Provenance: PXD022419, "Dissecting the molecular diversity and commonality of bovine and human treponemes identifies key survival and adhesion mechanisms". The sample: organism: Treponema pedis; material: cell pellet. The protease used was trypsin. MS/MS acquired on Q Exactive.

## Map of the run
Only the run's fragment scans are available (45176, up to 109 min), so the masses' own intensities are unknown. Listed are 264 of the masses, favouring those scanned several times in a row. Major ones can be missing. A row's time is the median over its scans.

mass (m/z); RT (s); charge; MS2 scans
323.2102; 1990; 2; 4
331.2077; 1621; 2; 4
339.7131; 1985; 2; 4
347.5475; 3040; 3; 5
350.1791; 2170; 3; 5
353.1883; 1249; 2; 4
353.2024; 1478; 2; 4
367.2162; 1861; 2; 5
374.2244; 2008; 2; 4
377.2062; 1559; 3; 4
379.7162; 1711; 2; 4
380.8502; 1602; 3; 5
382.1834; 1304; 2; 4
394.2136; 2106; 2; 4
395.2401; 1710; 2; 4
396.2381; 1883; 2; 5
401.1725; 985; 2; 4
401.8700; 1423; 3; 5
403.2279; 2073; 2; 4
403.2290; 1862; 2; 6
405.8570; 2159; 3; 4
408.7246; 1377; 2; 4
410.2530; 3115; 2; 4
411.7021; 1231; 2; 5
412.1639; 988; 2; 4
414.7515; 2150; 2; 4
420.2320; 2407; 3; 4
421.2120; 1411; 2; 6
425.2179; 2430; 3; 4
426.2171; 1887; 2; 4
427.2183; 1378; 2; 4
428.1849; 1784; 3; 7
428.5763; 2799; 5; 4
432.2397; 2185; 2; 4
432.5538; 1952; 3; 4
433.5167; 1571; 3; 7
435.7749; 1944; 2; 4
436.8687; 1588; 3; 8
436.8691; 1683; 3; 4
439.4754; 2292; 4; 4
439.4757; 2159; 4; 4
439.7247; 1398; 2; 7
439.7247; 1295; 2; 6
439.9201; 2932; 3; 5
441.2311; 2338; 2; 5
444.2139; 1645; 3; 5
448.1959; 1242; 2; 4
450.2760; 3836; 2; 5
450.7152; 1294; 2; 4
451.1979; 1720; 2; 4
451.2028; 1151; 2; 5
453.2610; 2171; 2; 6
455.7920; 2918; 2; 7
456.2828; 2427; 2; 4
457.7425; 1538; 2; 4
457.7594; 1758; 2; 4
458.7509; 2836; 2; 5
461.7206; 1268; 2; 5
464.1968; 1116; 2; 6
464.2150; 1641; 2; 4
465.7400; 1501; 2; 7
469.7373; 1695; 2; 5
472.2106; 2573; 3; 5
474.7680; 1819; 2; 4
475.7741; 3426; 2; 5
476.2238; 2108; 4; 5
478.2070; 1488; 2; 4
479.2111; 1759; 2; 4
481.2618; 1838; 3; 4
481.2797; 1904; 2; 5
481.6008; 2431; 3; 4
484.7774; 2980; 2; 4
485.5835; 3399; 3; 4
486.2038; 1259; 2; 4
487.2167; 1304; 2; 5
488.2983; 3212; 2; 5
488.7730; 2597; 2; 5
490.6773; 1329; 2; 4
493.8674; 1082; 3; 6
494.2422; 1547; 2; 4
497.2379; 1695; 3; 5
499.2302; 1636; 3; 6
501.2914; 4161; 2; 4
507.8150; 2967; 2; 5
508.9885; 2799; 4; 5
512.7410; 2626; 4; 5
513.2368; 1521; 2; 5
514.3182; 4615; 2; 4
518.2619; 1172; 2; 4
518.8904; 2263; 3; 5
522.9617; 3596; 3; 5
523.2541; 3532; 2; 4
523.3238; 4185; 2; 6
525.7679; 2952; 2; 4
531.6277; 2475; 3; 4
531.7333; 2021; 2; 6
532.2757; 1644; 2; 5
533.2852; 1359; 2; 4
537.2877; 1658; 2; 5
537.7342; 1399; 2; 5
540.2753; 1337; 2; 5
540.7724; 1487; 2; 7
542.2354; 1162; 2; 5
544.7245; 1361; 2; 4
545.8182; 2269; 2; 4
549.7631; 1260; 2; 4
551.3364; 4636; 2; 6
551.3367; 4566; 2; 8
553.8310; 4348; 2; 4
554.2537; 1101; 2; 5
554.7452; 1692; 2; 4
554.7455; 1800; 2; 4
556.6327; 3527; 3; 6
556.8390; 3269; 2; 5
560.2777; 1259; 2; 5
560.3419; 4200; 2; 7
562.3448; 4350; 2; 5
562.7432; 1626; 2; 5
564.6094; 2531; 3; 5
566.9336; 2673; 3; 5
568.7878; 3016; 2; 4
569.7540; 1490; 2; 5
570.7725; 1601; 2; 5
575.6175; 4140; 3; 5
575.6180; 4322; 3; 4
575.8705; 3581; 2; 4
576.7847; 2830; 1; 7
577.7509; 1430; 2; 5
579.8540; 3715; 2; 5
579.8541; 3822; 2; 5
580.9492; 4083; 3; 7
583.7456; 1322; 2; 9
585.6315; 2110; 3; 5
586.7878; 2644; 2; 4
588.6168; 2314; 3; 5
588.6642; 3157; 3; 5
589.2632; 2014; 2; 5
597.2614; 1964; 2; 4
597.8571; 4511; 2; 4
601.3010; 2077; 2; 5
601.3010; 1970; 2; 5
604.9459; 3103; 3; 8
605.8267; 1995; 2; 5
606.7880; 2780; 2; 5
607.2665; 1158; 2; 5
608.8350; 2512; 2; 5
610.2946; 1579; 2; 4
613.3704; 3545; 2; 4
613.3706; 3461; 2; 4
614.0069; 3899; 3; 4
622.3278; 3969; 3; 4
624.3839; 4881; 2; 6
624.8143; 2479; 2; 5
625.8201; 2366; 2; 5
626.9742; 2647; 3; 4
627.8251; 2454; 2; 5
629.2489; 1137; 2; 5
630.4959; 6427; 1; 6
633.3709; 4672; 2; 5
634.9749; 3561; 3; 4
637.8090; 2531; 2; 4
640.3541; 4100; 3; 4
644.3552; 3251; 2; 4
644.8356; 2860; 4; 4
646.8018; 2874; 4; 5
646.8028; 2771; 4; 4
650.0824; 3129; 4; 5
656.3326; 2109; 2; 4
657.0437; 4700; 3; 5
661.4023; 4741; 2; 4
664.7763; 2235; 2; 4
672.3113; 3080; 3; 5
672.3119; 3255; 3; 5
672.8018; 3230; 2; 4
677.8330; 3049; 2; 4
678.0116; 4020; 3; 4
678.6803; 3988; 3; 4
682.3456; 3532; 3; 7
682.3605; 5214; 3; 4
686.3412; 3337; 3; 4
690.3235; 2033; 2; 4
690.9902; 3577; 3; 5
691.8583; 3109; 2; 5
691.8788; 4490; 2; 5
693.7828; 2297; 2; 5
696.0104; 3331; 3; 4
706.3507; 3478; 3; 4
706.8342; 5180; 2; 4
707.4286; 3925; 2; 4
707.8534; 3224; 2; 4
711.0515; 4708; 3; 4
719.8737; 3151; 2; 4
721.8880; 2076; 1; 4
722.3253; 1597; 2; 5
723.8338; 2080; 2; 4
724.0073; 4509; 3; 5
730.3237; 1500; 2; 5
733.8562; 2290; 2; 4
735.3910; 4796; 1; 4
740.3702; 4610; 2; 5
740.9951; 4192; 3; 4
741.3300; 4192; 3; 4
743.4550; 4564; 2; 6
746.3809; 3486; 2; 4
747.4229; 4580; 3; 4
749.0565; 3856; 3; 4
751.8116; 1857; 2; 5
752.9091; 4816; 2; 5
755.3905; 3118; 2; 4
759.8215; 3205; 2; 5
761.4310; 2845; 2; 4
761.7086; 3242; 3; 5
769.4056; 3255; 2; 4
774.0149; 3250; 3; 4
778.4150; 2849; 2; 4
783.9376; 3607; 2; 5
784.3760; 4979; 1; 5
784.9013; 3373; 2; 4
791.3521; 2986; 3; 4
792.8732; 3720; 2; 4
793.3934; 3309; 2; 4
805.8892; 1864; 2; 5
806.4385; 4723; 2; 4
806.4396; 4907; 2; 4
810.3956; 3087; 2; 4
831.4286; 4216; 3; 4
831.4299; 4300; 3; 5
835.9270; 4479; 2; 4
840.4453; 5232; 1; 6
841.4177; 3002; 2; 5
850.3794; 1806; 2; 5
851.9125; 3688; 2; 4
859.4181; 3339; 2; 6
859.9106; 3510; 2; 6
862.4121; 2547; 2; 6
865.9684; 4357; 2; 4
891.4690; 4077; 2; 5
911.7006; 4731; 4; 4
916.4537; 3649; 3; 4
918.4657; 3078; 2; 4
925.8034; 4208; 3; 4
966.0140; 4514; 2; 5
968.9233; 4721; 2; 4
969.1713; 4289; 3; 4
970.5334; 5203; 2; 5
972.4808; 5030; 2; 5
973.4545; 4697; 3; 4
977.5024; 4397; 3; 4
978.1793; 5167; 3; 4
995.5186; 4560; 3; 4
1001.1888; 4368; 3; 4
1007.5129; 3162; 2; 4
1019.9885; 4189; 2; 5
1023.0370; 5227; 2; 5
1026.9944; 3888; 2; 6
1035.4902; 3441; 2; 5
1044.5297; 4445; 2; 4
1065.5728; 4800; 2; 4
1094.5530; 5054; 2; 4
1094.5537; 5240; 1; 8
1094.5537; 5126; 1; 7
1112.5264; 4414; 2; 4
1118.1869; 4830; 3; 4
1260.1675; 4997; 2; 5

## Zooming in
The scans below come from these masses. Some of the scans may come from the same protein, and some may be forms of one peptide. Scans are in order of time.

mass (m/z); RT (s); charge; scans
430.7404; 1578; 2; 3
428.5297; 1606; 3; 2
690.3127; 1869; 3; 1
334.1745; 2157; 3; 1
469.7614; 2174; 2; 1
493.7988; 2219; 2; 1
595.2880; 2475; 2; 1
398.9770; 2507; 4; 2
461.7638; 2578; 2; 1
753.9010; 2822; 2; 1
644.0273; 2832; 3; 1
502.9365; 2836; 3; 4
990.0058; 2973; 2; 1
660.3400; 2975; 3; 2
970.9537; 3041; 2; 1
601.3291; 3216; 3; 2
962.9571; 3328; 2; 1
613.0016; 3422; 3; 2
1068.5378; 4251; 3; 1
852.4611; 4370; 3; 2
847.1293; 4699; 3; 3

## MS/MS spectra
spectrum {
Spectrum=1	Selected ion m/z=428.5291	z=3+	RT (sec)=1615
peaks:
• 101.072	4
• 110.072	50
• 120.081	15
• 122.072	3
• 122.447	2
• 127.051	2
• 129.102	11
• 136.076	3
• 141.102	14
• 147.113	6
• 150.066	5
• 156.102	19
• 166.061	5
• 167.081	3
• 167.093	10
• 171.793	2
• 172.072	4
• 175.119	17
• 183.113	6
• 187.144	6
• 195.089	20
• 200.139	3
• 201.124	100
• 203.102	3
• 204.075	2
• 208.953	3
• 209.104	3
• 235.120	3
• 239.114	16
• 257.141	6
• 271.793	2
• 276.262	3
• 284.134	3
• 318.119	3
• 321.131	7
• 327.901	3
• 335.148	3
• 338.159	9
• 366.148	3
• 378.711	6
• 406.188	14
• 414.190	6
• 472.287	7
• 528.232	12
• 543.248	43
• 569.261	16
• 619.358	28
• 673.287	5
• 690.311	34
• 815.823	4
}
What each peak is:
mz,ion
175.119,y1
335.148,y2
406.188,y3
543.248,y4
690.311,y5
414.190,y6^2+
528.232,y9^2+
318.119,y2-17
673.287,y5-17
201.124,a2
167.093,internal-GH-28
172.072,internal-GN
195.089,internal-GH
209.104,internal-HA
366.148,internal-GNGH
110.072,H immonium
120.081,F immonium
ID: DIGNGHFHAC(cam)R
Probability: 99%
From: Oligopeptide/dipeptide ABC transporter ATP-binding protein (TPE_2510, S5ZQP8, Treponema pedis)

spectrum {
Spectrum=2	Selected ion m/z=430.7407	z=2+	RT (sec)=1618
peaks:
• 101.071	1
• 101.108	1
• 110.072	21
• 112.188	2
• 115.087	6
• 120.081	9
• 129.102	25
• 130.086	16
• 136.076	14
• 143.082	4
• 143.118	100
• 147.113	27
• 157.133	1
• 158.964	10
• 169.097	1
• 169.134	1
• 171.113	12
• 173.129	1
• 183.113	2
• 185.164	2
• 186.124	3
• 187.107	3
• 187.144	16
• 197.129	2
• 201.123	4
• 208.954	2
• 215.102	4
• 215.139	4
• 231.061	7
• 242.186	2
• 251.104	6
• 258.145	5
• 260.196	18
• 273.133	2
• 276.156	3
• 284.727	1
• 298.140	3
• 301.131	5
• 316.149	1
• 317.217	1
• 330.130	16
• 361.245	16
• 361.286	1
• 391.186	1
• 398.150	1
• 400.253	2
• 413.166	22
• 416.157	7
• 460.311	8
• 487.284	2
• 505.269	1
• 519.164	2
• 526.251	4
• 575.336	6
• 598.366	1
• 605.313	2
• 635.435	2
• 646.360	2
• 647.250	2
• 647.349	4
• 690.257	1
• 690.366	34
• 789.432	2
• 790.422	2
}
What each peak is:
mz,ion
147.113,y1
260.196,y2
361.245,y3
460.311,y4
575.336,y5
690.366,y6
789.432,y7
171.113,b2
129.102,y1-18
130.086,y1-17
242.186,y2-18
143.118,a2
258.145,a3
173.129,internal-VT-28
183.113,internal-VT-18
187.107,internal-VD-28
187.144,internal-TL-28
197.129,internal-TL-18
201.123,internal-VT
215.102,internal-VD
215.139,internal-TL
231.061,internal-DD
298.140,internal-DVT-18
316.149,internal-DVT
330.130,internal-VDD
101.108,K immonium
ID: AVDDVTLK
Probability: 99%
From: Oligopeptide/dipeptide ABC transporter ATP-binding protein (TPE_2510, S5ZQP8, Treponema pedis)

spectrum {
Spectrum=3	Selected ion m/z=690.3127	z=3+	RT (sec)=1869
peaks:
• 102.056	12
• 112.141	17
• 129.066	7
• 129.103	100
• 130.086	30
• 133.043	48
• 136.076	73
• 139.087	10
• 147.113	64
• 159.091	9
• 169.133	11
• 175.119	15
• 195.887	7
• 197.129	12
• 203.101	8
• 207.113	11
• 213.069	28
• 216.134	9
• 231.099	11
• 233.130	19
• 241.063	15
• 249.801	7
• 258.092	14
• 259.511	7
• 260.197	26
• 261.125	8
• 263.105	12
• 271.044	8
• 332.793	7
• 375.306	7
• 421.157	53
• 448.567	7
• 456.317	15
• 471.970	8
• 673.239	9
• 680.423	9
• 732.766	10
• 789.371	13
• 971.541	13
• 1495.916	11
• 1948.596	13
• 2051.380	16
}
What each peak is:
mz,ion
147.113,y1
260.197,y2
456.317,y4
971.541,y8
789.371,y13^2+
258.092,b2
421.157,b3
129.103,y1-18
130.086,y1-17
133.043,a1
169.133,internal-PV-28
197.129,internal-PV
203.101,internal-TE-28
216.134,internal-SK
231.099,internal-TE
233.130,internal-PY-28
261.125,internal-PY
102.056,E immonium
136.076,Y immonium
ID: C(cam)PYATEEC(cam)SKEEEPVLK
Probability: 90%
From: Oligopeptide/dipeptide ABC transporter ATP-binding protein (TPE_2510, S5ZQP8, Treponema pedis)

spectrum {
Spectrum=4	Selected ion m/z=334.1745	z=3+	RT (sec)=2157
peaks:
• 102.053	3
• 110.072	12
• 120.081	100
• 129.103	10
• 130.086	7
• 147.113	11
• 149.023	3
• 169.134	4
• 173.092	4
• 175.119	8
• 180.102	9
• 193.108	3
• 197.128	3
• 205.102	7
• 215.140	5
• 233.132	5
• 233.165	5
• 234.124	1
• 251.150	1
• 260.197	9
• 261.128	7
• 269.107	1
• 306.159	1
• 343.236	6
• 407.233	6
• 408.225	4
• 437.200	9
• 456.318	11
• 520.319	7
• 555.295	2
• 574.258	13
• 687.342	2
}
What each peak is:
mz,ion
175.119,y1
306.159,y2
437.200,y3
574.258,y4
687.342,y5
173.092,a2
110.072,H immonium
ID: AEILHMMR
Probability: 99%
From: Oligopeptide/dipeptide ABC transporter ATP-binding protein (TPE_2510, S5ZQP8, Treponema pedis)

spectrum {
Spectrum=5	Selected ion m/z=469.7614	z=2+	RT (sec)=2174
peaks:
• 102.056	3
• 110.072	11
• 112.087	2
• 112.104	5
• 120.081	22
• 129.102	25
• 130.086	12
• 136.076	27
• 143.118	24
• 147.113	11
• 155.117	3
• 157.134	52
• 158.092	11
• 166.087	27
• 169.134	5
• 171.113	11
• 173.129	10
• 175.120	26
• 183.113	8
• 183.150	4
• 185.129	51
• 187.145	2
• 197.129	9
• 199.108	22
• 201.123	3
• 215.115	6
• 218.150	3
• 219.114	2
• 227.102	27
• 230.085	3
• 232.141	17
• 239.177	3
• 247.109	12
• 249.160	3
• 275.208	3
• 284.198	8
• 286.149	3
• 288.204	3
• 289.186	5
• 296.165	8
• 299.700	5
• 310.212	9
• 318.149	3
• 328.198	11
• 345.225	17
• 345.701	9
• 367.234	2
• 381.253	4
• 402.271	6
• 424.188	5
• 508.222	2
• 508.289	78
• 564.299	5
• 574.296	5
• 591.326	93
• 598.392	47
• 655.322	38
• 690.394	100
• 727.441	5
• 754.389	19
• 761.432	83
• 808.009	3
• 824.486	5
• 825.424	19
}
What each peak is:
mz,ion
175.120,y1
232.141,y2
345.225,y3
508.289,y4
655.322,y5
754.389,y6
825.424,y7
185.129,b2
284.198,b3
158.092,y1-17
215.115,y2-17
328.198,y3-17
591.326,y5-64
690.394,y6-64
761.432,y7-64
367.234,b4-64
157.134,a2
318.149,internal-AVM(ox)
424.188,internal-M(ox)YL
112.087,R-17 immonium
136.076,Y immonium
ID: IAVM(ox)YLGR
Probability: 99%
From: Oligopeptide/dipeptide ABC transporter ATP-binding protein (TPE_2510, S5ZQP8, Treponema pedis)

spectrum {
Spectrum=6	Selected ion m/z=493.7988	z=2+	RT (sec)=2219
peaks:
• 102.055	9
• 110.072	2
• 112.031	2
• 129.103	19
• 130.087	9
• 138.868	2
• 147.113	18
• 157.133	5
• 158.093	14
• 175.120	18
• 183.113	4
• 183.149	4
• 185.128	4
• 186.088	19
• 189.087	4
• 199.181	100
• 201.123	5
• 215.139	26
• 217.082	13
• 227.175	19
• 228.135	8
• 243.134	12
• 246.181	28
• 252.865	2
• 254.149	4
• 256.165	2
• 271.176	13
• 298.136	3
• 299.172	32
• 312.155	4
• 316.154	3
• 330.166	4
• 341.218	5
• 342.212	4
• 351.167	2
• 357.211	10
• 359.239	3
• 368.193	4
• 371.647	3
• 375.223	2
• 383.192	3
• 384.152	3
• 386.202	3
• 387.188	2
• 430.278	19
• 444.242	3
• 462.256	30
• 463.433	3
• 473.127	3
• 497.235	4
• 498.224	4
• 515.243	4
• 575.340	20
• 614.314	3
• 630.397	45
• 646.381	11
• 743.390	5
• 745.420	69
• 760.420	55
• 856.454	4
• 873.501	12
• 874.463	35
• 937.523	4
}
What each peak is:
mz,ion
147.113,y1
246.181,y2
375.223,y3
462.256,y4
575.340,y5
646.381,y6
760.420,y7
873.501,y8
227.175,b2
341.218,b3
129.103,y1-18
130.087,y1-17
357.211,y3-18
444.242,y4-18
743.390,y7-17
199.181,a2
157.133,internal-AL-28
158.093,internal-NA-28
183.113,internal-LS-18
185.128,internal-AL
186.088,internal-NA
189.087,internal-SE-28
201.123,internal-LS
217.082,internal-SE
228.135,internal-IN
299.172,internal-INA
312.155,internal-LSE-18
330.166,internal-LSE
386.202,internal-NALS
102.055,E immonium
ID: IINALSEVK
Probability: 99%
From: Oligopeptide/dipeptide ABC transporter ATP-binding protein (TPE_2510, S5ZQP8, Treponema pedis)
Likely also present: IEDSIAALR/2 at m/z 494.28, with y1 175.120, b2 243.134, y3 359.239, y4 430.278, y6 630.397, y7 745.420, y8 874.463

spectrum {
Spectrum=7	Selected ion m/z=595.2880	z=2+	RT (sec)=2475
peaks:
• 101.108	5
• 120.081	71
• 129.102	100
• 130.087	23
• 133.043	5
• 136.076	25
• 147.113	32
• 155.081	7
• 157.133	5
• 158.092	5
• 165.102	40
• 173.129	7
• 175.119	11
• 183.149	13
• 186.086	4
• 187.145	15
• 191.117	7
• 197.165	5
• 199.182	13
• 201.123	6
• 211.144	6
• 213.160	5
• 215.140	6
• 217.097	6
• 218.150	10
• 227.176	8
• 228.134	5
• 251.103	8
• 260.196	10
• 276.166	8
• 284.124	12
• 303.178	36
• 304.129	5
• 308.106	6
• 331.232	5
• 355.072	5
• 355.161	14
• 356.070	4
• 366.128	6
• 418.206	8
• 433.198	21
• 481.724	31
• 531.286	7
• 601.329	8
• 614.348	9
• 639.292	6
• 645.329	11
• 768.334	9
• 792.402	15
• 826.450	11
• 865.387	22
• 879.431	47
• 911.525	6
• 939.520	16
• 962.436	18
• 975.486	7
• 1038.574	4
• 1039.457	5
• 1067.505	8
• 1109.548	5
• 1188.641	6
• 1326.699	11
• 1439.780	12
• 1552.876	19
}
What each peak is:
mz,ion
175.119,y1
639.292,y5
768.334,y6
865.387,y7
433.198,y7^2+
962.436,y8
481.724,y8^2+
228.134,b2
158.092,y1-17
120.081,F immonium
ID: LNPPEEFMGR
Probability: 99%
From: Oligopeptide/dipeptide ABC transporter ATP-binding protein (TPE_2510, S5ZQP8, Treponema pedis)
Likely also present: FC(cam)SFNIDGAR/2 at m/z 593.77, with y3 303.178, b2 308.106, y4 418.206, y5 531.286, y6 645.329, y7 792.402, y8 879.431, y9 1039.457

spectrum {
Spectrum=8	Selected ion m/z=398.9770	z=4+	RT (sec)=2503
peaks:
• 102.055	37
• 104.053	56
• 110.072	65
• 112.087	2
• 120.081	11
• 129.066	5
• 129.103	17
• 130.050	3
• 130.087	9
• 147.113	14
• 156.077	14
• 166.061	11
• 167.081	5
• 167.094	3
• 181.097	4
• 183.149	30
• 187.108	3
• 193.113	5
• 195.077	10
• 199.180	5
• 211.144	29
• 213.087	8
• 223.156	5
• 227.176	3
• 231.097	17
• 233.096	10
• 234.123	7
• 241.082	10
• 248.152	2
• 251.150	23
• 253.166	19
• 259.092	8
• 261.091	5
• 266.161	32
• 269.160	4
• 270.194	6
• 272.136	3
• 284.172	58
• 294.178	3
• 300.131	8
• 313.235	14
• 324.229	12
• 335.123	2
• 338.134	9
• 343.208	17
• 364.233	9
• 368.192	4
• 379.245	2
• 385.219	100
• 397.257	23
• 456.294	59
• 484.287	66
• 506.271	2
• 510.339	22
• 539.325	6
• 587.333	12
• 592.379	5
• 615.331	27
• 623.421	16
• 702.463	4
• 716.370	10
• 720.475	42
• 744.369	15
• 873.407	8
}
What each peak is:
mz,ion
147.113,y1
284.172,y2
397.257,y3
510.339,y4
623.421,y5
720.475,y6
270.194,b2
385.219,b3
193.113,b3^2+
484.287,b4
615.331,b5
744.369,b6
873.407,b7
129.103,y1-18
130.087,y1-17
266.161,y2-18
379.245,y3-18
253.166,b2-17
368.192,b3-17
456.294,a4
587.333,a5
183.149,internal-PL-28
199.180,internal-LI-28
211.144,internal-PL
223.156,internal-IH-28
227.176,internal-LI
231.097,internal-EE-28
233.096,internal-ME-28
241.082,internal-EE-18
251.150,internal-IH
259.092,internal-EE
261.091,internal-ME
272.136,internal-RD
324.229,internal-PLI
364.233,internal-IIH
102.055,E immonium
104.053,M immonium
110.072,H immonium
112.087,R-17 immonium
ID: IRDVMEEPLIIHK
Probability: 99%
From: Oligopeptide/dipeptide ABC transporter ATP-binding protein (TPE_2510, S5ZQP8, Treponema pedis)

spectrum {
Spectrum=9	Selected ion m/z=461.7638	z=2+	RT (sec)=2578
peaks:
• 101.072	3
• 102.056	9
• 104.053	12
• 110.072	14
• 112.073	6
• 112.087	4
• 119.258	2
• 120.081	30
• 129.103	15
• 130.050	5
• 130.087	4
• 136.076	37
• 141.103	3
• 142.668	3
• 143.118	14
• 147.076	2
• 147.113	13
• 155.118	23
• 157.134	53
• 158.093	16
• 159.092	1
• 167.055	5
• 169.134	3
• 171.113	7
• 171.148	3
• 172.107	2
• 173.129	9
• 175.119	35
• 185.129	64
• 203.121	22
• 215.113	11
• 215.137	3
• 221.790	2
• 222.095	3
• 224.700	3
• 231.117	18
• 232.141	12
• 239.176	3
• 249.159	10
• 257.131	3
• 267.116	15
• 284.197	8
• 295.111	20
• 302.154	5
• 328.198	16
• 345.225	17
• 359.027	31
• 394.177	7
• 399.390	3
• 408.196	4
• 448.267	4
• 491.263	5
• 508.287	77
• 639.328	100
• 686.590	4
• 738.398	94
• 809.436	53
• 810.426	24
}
Against scan 5, this peptide measures about 16.00 Da lighter. Shared peaks include scan 5's b2, b3, y1, y2, y3 and y4. Shifted by that mass: that scan's y5 to 639.328, y6 to 738.398, y7 to 809.436.
What each peak is:
mz,ion
175.119,y1
232.141,y2
345.225,y3
508.287,y4
639.328,y5
738.398,y6
809.436,y7
185.129,b2
284.197,b3
158.093,y1-17
215.113,y2-17
328.198,y3-17
491.263,y4-17
157.134,a2
143.118,internal-AV-28
171.113,internal-AV
203.121,internal-VM-28
231.117,internal-VM
267.116,internal-MY-28
295.111,internal-MY
302.154,internal-AVM
408.196,internal-MYL
104.053,M immonium
112.087,R-17 immonium
136.076,Y immonium
ID: IAVMYLGR
Probability: 99%
From: Oligopeptide/dipeptide ABC transporter ATP-binding protein (TPE_2510, S5ZQP8, Treponema pedis)

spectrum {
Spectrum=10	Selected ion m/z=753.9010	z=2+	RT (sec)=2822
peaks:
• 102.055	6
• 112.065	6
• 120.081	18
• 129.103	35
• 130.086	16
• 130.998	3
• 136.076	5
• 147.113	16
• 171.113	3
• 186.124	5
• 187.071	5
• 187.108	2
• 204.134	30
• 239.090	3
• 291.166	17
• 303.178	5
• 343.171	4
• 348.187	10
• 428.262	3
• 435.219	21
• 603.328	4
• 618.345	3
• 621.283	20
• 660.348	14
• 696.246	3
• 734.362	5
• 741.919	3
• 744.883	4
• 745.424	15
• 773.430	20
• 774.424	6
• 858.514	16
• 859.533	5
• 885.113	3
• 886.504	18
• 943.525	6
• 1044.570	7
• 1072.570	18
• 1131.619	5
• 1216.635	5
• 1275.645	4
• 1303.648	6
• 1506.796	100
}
What each peak is:
mz,ion
147.113,y1
204.134,y2
291.166,y3
348.187,y4
435.219,y5
621.283,y7
734.362,y8
343.171,b3
603.328,b5
660.348,b6
773.430,b7
886.504,b8
943.525,b9
1072.570,b10
1216.635,b12
1303.648,b13
129.103,y1-18
130.086,y1-17
186.124,y2-18
187.108,y2-17
1275.645,y13-18
858.514,a8
744.883,prec-18^2+
1506.796,prec
171.113,internal-GL
187.071,internal-GE
102.055,E immonium
120.081,F immonium
ID: RGEIFGLIGESGSGK
Probability: 99%
From: Oligopeptide/dipeptide ABC transporter ATP-binding protein (TPE_2510, S5ZQP8, Treponema pedis)

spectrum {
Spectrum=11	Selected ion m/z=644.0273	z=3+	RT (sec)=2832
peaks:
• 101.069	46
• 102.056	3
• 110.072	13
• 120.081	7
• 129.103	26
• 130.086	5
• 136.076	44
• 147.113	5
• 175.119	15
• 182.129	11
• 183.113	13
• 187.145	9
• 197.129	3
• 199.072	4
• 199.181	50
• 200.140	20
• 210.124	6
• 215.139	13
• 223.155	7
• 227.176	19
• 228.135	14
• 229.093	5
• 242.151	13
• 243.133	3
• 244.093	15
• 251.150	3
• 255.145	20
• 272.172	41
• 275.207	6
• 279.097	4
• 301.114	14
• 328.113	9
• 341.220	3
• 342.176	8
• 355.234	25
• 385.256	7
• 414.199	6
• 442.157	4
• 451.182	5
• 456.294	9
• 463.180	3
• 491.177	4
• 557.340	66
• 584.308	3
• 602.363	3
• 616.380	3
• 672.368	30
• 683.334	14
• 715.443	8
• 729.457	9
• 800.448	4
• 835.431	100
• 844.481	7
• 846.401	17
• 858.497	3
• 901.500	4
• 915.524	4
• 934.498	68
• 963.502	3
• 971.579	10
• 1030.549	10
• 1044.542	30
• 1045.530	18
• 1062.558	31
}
What each peak is:
mz,ion
147.113,y1
275.207,y2
616.380,y5
729.457,y6
858.497,y7
971.579,y8
901.500,y15^2+
683.334,b6
342.176,b6^2+
846.401,b7
129.103,y1-18
130.086,y1-17
102.056,E immonium
136.076,Y immonium
ID: KINPDDYILELNNIKK
Probability: 90%
From: Oligopeptide/dipeptide ABC transporter ATP-binding protein (TPE_2510, S5ZQP8, Treponema pedis)
Likely also present: GSIDAELVQISR/2 at m/z 644.35, with y1 175.119, y5 602.363, y6 715.443, y8 915.524, y9 1030.549

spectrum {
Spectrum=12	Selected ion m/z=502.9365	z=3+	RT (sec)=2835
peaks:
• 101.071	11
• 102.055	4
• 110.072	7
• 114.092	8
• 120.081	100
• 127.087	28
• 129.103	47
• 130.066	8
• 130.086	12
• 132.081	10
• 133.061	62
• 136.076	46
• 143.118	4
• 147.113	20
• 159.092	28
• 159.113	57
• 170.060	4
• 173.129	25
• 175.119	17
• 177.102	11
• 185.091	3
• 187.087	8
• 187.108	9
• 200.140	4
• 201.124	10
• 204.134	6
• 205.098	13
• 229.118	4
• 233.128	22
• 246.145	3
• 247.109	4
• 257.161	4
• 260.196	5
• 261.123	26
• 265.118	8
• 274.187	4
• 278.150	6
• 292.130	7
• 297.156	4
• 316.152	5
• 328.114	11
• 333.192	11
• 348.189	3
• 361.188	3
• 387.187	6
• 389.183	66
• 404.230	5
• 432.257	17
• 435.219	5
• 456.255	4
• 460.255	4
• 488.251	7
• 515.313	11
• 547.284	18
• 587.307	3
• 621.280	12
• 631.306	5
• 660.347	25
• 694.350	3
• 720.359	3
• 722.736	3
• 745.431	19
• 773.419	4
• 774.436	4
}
The same neutral mass as scan 10, at another charge and at about the same time. Recurring here: that scan's b6, b7, y1, y2, y4, y5 and y7.
What each peak is:
mz,ion
147.113,y1
204.134,y2
348.189,y4
435.219,y5
621.280,y7
456.255,b4
660.347,b6
773.419,b7
129.103,y1-18
130.086,y1-17
187.108,y2-17
745.431,a7
387.187,internal-IGES
102.055,E immonium
120.081,F immonium
ID: RGEIFGLIGESGSGK
Probability: 99%
From: Oligopeptide/dipeptide ABC transporter ATP-binding protein (TPE_2510, S5ZQP8, Treponema pedis)

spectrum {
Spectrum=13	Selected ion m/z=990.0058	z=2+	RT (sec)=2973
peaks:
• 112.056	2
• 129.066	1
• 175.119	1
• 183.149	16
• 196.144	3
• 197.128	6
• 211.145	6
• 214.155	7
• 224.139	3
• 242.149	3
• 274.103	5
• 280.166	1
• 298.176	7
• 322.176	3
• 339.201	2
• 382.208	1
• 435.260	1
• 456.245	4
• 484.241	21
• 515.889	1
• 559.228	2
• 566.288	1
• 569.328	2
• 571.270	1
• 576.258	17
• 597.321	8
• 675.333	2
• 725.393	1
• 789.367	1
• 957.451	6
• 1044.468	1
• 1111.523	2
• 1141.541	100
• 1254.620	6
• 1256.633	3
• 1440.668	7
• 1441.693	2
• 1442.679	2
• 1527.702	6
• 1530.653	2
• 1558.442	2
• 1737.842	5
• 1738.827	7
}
What each peak is:
mz,ion
175.119,y1
576.258,y5
675.333,y6
789.367,y7
957.451,y9
1141.541,y11
571.270,y11^2+
1254.620,y12
1440.668,y14
1527.702,y15
1737.842,y17
242.149,b2
339.201,b3
725.393,b7
559.228,y5-17
224.139,b2-18
322.176,b3-17
435.260,b4-17
214.155,a2
183.149,internal-LP-28
197.128,internal-VP
211.145,internal-LP
274.103,internal-SGE
280.166,internal-PIS-18
298.176,internal-PIS
382.208,internal-PANV
484.241,internal-PISGE
566.288,internal-PSPANV
597.321,internal-PISGEI
ID: QLPISGEIPSPANVPSGC(cam)R
Probability: 99%
From: Oligopeptide/dipeptide ABC transporter ATP-binding protein (TPE_2510, S5ZQP8, Treponema pedis)

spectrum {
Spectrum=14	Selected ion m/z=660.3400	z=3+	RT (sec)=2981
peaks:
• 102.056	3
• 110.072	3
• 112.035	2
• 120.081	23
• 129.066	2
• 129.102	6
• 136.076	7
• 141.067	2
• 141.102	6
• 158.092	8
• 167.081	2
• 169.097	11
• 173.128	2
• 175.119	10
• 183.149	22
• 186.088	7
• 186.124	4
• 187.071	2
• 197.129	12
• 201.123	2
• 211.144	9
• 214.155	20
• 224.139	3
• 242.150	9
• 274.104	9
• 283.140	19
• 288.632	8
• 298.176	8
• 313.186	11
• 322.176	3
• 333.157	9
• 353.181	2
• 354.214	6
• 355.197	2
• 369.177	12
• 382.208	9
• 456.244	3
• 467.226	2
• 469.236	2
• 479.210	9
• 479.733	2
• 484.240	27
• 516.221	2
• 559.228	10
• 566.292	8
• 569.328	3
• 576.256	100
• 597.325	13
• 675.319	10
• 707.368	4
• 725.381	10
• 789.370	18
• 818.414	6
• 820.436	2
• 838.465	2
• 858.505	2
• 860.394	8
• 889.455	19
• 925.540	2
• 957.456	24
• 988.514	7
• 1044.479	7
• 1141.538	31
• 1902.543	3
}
Same neutral mass as scan 13, in a different charge state and at about the same time. The peaks in common include scan 13's b2, b7, y1, y5, y6, y7, y9 and y11.
What each peak is:
mz,ion
175.119,y1
479.210,y4
576.256,y5
288.632,y5^2+
675.319,y6
789.370,y7
860.394,y8
957.456,y9
1044.479,y10
1141.538,y11
242.150,b2
725.381,b7
838.465,b8
158.092,y1-17
559.228,y5-17
224.139,b2-18
322.176,b3-17
707.368,b7-18
214.155,a2
141.102,internal-PA-28
169.097,internal-PA
173.128,internal-IS-28
183.149,internal-LP-28
186.088,internal-AN
187.071,internal-GE
197.129,internal-VP
201.123,internal-IS
211.144,internal-LP
274.104,internal-SGE
283.140,internal-PAN
298.176,internal-PIS
353.181,internal-PSPA
355.197,internal-PISG
382.208,internal-PANV
467.226,internal-PSPAN
484.240,internal-PISGE
566.292,internal-PSPANV
597.325,internal-PISGEI
102.056,E immonium
ID: QLPISGEIPSPANVPSGC(cam)R
Probability: 99%
From: Oligopeptide/dipeptide ABC transporter ATP-binding protein (TPE_2510, S5ZQP8, Treponema pedis)

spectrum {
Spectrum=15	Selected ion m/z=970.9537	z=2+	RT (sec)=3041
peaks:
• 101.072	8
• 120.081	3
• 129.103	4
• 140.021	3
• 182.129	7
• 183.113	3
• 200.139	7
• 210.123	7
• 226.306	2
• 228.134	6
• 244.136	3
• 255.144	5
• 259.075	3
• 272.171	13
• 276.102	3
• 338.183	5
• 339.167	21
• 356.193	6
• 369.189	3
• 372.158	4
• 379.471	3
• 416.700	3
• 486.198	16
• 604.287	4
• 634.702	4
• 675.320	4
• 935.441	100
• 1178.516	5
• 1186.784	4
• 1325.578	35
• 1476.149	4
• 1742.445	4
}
What each peak is:
mz,ion
272.171,y2
604.287,y5
675.320,y6
935.441,y8
1178.516,y10
1325.578,y11
228.134,b2
356.193,b3
255.144,y2-17
369.189,y3-17
210.123,b2-18
338.183,b3-18
339.167,b3-17
486.198,b4-17
101.072,a1
200.139,a2
276.102,internal-QM(ox)
120.081,F immonium
ID: QVQM(ox)IFQDPYASMNPR
Probability: 99%
From: Oligopeptide/dipeptide ABC transporter ATP-binding protein (TPE_2510, S5ZQP8, Treponema pedis)

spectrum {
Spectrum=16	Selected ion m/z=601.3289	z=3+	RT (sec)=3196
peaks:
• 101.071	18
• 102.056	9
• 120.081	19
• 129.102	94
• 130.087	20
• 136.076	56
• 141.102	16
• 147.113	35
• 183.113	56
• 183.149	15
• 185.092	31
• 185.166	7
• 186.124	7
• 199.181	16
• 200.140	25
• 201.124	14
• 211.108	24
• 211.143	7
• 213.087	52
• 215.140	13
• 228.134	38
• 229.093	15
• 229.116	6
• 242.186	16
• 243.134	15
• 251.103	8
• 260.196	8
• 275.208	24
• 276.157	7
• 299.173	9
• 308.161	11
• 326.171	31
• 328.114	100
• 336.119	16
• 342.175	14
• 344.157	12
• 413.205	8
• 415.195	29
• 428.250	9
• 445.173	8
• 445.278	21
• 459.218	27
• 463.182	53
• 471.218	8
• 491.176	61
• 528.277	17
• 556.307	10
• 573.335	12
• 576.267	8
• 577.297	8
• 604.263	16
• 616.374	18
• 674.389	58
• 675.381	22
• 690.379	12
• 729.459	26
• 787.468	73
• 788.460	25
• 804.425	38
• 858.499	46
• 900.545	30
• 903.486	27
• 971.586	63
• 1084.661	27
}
Against scan 11, the neutral mass is about 128.10 Da lighter. The peaks in common include scan 11's y1, y2, y5, y6, y7 and y8.
What each peak is:
mz,ion
147.113,y1
275.208,y2
616.374,y5
729.459,y6
858.499,y7
971.586,y8
1084.661,y9
228.134,b2
129.102,y1-18
130.087,y1-17
211.108,b2-17
308.161,b3-17
200.140,a2
328.114,internal-PDD
342.175,internal-LNN
471.218,internal-ELNN
491.176,internal-PDDY
604.263,internal-PDDYI
102.056,E immonium
136.076,Y immonium
ID: INPDDYILELNNIKK
Probability: 99%
From: Oligopeptide/dipeptide ABC transporter ATP-binding protein (TPE_2510, S5ZQP8, Treponema pedis)

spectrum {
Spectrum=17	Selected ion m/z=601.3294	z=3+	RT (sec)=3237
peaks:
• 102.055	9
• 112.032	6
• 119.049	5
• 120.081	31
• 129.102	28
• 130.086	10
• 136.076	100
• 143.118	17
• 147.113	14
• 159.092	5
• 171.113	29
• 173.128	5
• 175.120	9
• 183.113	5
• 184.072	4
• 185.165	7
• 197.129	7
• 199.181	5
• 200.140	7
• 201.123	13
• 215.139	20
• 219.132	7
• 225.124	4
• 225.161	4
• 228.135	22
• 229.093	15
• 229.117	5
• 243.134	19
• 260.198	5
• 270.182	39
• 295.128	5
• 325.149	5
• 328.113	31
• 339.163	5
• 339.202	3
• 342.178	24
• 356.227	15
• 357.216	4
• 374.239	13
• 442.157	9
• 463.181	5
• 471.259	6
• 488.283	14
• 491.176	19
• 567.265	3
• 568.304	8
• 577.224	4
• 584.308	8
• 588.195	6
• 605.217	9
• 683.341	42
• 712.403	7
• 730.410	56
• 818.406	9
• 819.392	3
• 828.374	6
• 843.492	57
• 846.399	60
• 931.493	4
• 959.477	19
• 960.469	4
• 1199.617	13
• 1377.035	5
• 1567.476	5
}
Relative to scan 11, the neutral mass is about 128.09 Da lighter. The peaks in common include scan 11's b6, b6^2+, b7 and y1. Shifted by that mass: scan 11's y5 to 488.283 (y4 here), y7 to 730.410 (y6 here), y8 to 843.492 (y7 here).
What each peak is:
mz,ion
147.113,y1
260.198,y2
374.239,y3
488.283,y4
730.410,y6
843.492,y7
356.227,b3
568.304,b5
683.341,b6
342.178,b6^2+
846.399,b7
959.477,b8
129.102,y1-18
130.086,y1-17
357.216,y3-17
471.259,y4-17
712.403,y6-18
225.161,b2-17
339.202,b3-17
828.374,b7-18
818.406,a7
931.493,a8
200.140,internal-IN-28
215.139,internal-LE-28
225.124,internal-LE-18
228.135,internal-IN
229.093,internal-NN
243.134,internal-LE
328.113,internal-PDD
442.157,internal-NPDD
491.176,internal-PDDY
102.055,E immonium
136.076,Y immonium
ID: KINPDDYILELNNIK
Probability: 99%
From: Oligopeptide/dipeptide ABC transporter ATP-binding protein (TPE_2510, S5ZQP8, Treponema pedis)

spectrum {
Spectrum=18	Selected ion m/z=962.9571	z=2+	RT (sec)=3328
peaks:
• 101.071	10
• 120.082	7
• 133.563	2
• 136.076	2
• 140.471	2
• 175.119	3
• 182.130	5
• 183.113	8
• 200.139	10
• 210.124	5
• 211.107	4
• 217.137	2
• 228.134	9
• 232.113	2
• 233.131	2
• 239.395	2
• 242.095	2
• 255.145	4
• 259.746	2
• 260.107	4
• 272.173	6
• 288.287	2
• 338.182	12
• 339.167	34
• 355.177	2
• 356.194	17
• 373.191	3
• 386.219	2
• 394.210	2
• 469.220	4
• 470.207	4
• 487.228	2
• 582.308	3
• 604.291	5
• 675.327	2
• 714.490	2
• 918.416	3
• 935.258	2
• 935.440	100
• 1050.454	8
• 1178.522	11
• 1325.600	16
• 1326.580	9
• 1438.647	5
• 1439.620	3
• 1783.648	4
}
Against scan 15, the neutral mass is about 15.99 Da lighter. Recurring here: scan 15's b2, b3, y2, y5, y6, y8, y10 and y11.
What each peak is:
mz,ion
175.119,y1
272.173,y2
386.219,y3
604.291,y5
675.327,y6
935.440,y8
1050.454,y9
1178.522,y10
1325.600,y11
228.134,b2
356.194,b3
487.228,b4
255.145,y2-17
918.416,y8-17
210.124,b2-18
211.107,b2-17
338.182,b3-18
339.167,b3-17
469.220,b4-18
470.207,b4-17
582.308,b5-18
101.071,a1
200.139,a2
232.113,internal-QM-28
260.107,internal-QM
373.191,internal-QMI
120.082,F immonium
136.076,Y immonium
ID: QVQMIFQDPYASMNPR
Probability: 99%
From: Oligopeptide/dipeptide ABC transporter ATP-binding protein (TPE_2510, S5ZQP8, Treponema pedis)

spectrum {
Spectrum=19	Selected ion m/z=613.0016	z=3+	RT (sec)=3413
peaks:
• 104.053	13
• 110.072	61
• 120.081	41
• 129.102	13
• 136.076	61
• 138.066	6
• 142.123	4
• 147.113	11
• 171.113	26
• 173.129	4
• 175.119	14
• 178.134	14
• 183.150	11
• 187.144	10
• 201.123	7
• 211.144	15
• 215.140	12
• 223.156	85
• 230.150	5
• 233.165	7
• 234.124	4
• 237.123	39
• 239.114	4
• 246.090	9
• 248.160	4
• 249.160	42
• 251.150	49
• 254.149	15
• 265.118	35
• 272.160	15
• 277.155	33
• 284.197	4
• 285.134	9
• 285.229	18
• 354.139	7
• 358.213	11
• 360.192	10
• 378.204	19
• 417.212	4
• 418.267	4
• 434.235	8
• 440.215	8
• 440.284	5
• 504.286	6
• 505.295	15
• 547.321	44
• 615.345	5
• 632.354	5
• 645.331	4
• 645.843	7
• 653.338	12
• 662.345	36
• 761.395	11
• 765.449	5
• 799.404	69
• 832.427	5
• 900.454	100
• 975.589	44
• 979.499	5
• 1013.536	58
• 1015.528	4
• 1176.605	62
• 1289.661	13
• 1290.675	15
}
What each peak is:
mz,ion
175.119,y1
434.235,y4
547.321,y5
662.345,y6
799.404,y7
900.454,y8
1013.536,y9
1176.605,y10
171.113,b2
284.197,b3
1290.675,b11
645.843,b11^2+
417.212,y4-17
645.331,y6-17
173.129,internal-LS-28
187.144,internal-LT-28
201.123,internal-LS
215.140,internal-LT
237.123,internal-TY-28
239.114,internal-TH
249.160,internal-YL-28
254.149,internal-GLT-18
265.118,internal-TY
272.160,internal-GLT
277.155,internal-YL
354.139,internal-THD
360.192,internal-LTY-18
378.204,internal-LTY
440.215,internal-YLY
110.072,H immonium
136.076,Y immonium
ID: LGLTYLYITHDLSTAR
Probability: 99%
From: Oligopeptide/dipeptide ABC transporter ATP-binding protein (TPE_2510, S5ZQP8, Treponema pedis)
Likely also present: HLPLFLSGLTK/2 at m/z 613.37, with y1 147.113, y2 248.160, b2 251.150, y4 418.267, y5 505.295, y7 765.449, y9 975.589

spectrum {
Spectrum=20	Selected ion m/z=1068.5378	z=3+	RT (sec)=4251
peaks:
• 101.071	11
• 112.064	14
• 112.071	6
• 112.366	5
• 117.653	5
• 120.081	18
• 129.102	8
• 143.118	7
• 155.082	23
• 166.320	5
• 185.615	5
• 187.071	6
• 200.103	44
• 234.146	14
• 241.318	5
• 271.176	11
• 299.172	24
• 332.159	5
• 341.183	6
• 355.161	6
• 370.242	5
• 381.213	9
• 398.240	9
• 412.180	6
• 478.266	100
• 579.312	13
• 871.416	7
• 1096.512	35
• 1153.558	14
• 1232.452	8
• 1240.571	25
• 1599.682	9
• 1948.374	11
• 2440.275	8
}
What each peak is: no assignments
ID: none found

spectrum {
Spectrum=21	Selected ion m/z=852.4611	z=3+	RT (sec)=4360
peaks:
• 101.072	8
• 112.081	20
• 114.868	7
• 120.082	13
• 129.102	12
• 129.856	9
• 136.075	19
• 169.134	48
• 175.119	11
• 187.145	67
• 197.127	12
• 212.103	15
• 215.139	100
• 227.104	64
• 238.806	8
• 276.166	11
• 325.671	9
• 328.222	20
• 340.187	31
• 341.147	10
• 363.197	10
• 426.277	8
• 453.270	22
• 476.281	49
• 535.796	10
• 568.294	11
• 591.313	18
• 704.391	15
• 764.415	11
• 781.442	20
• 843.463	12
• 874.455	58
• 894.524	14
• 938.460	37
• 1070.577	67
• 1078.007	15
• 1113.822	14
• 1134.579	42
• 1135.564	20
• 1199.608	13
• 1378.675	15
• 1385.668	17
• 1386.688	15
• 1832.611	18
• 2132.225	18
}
What each peak is:
mz,ion
175.119,y1
276.166,y2
363.197,y3
476.281,y4
591.313,y5
704.391,y6
938.460,y8
1134.579,y10
215.139,b2
328.222,b3
781.442,b7
894.524,b8
874.455,y8-64
1070.577,y10-64
197.127,b2-18
764.415,b7-17
187.145,a2
212.103,internal-NP
227.104,internal-PE
340.187,internal-PEI
341.147,internal-NPE
453.270,internal-PEII
ID: TLILNPEIIVADEPVSM(ox)IDLSTR
Probability: 85%
Close rivals: TLILNPELIVADEPVSM(ox)IDLSTR (15%)
From: Oligopeptide/dipeptide ABC transporter ATP-binding protein (TPE_2510, S5ZQP8, Treponema pedis)

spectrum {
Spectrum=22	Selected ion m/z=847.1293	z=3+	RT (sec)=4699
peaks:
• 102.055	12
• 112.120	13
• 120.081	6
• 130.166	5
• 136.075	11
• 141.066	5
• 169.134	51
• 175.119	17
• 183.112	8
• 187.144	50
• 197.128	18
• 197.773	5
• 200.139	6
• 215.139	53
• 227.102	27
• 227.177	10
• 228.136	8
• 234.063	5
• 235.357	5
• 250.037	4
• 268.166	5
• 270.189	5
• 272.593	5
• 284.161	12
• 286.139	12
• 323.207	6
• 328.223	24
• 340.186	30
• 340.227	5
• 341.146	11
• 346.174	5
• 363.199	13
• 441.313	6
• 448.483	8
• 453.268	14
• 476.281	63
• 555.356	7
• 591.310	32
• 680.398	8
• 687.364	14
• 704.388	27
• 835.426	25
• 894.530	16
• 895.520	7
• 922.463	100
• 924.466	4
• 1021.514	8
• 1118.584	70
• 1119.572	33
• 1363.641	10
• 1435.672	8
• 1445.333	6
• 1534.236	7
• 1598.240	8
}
Compared with scan 21, the neutral mass is about 16.00 Da lighter. The peaks in common include scan 21's b2, b3, b8, y1, y3, y4, y5 and y6. Shifted by that mass: scan 21's y8 to 922.463, y10 to 1118.584.
What each peak is:
mz,ion
175.119,y1
363.199,y3
476.281,y4
591.310,y5
704.388,y6
835.426,y7
922.463,y8
1118.584,y10
215.139,b2
328.223,b3
441.313,b4
555.356,b5
894.530,b8
346.174,y3-17
687.364,y6-17
197.128,b2-18
187.144,a2
200.139,internal-LN-28
227.102,internal-PE
227.177,internal-LI
228.136,internal-LN
284.161,internal-PVS
286.139,internal-VAD
340.186,internal-PEI
341.146,internal-NPE
453.268,internal-PEII
102.055,E immonium
ID: TLILNPEIIVADEPVSMIDLSTR
Probability: 85%
Close rivals: TLILNPELIVADEPVSMIDLSTR (15%)
From: Oligopeptide/dipeptide ABC transporter ATP-binding protein (TPE_2510, S5ZQP8, Treponema pedis)

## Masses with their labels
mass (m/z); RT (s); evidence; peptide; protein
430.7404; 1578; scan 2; AVDDVTLK; Oligopeptide/dipeptide ABC transporter ATP-binding protein (S5ZQP8)
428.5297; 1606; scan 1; DIGNGHFHAC(cam)R; Oligopeptide/dipeptide ABC transporter ATP-binding protein (S5ZQP8)
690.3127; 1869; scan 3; C(cam)PYATEEC(cam)SKEEEPVLK; Oligopeptide/dipeptide ABC transporter ATP-binding protein (S5ZQP8)
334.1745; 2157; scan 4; AEILHMMR; Oligopeptide/dipeptide ABC transporter ATP-binding protein (S5ZQP8)
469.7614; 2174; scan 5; IAVM(ox)YLGR; Oligopeptide/dipeptide ABC transporter ATP-binding protein (S5ZQP8)
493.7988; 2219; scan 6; IINALSEVK; Oligopeptide/dipeptide ABC transporter ATP-binding protein (S5ZQP8)
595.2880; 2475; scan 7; LNPPEEFMGR; Oligopeptide/dipeptide ABC transporter ATP-binding protein (S5ZQP8)
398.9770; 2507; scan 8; IRDVMEEPLIIHK; Oligopeptide/dipeptide ABC transporter ATP-binding protein (S5ZQP8)
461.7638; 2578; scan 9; IAVMYLGR; Oligopeptide/dipeptide ABC transporter ATP-binding protein (S5ZQP8)
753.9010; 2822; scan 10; RGEIFGLIGESGSGK; Oligopeptide/dipeptide ABC transporter ATP-binding protein (S5ZQP8)
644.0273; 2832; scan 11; KINPDDYILELNNIKK; Oligopeptide/dipeptide ABC transporter ATP-binding protein (S5ZQP8)
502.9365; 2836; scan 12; RGEIFGLIGESGSGK; Oligopeptide/dipeptide ABC transporter ATP-binding protein (S5ZQP8)
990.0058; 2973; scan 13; QLPISGEIPSPANVPSGC(cam)R; Oligopeptide/dipeptide ABC transporter ATP-binding protein (S5ZQP8)
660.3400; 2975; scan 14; QLPISGEIPSPANVPSGC(cam)R; Oligopeptide/dipeptide ABC transporter ATP-binding protein (S5ZQP8)
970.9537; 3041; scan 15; QVQM(ox)IFQDPYASMNPR; Oligopeptide/dipeptide ABC transporter ATP-binding protein (S5ZQP8)
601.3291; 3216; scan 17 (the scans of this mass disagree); KINPDDYILELNNIK; Oligopeptide/dipeptide ABC transporter ATP-binding protein (S5ZQP8)
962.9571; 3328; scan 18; QVQMIFQDPYASMNPR; Oligopeptide/dipeptide ABC transporter ATP-binding protein (S5ZQP8)
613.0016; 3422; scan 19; LGLTYLYITHDLSTAR; Oligopeptide/dipeptide ABC transporter ATP-binding protein (S5ZQP8)
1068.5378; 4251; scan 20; unlabelled; -
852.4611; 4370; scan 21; TLILNPEIIVADEPVSM(ox)IDLSTR; Oligopeptide/dipeptide ABC transporter ATP-binding protein (S5ZQP8)
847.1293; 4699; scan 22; TLILNPEIIVADEPVSMIDLSTR; Oligopeptide/dipeptide ABC transporter ATP-binding protein (S5ZQP8)

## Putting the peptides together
- Scans 1, 2, 3, 4, 5, 6, 7, 8, 9, 10, 11, 12, 13, 14, 15, 16, 17, 18, 19, 21 and 22: 16 peptides of Oligopeptide/dipeptide ABC transporter ATP-binding protein (TPE_2510, S5ZQP8, Treponema pedis). These scans cover residues 7-22, 44-51, 54-68, 107-122, 125-137, 149-167, 185-215, 221-236, 242-249, 288-306 and 311-338 of its 348 residues.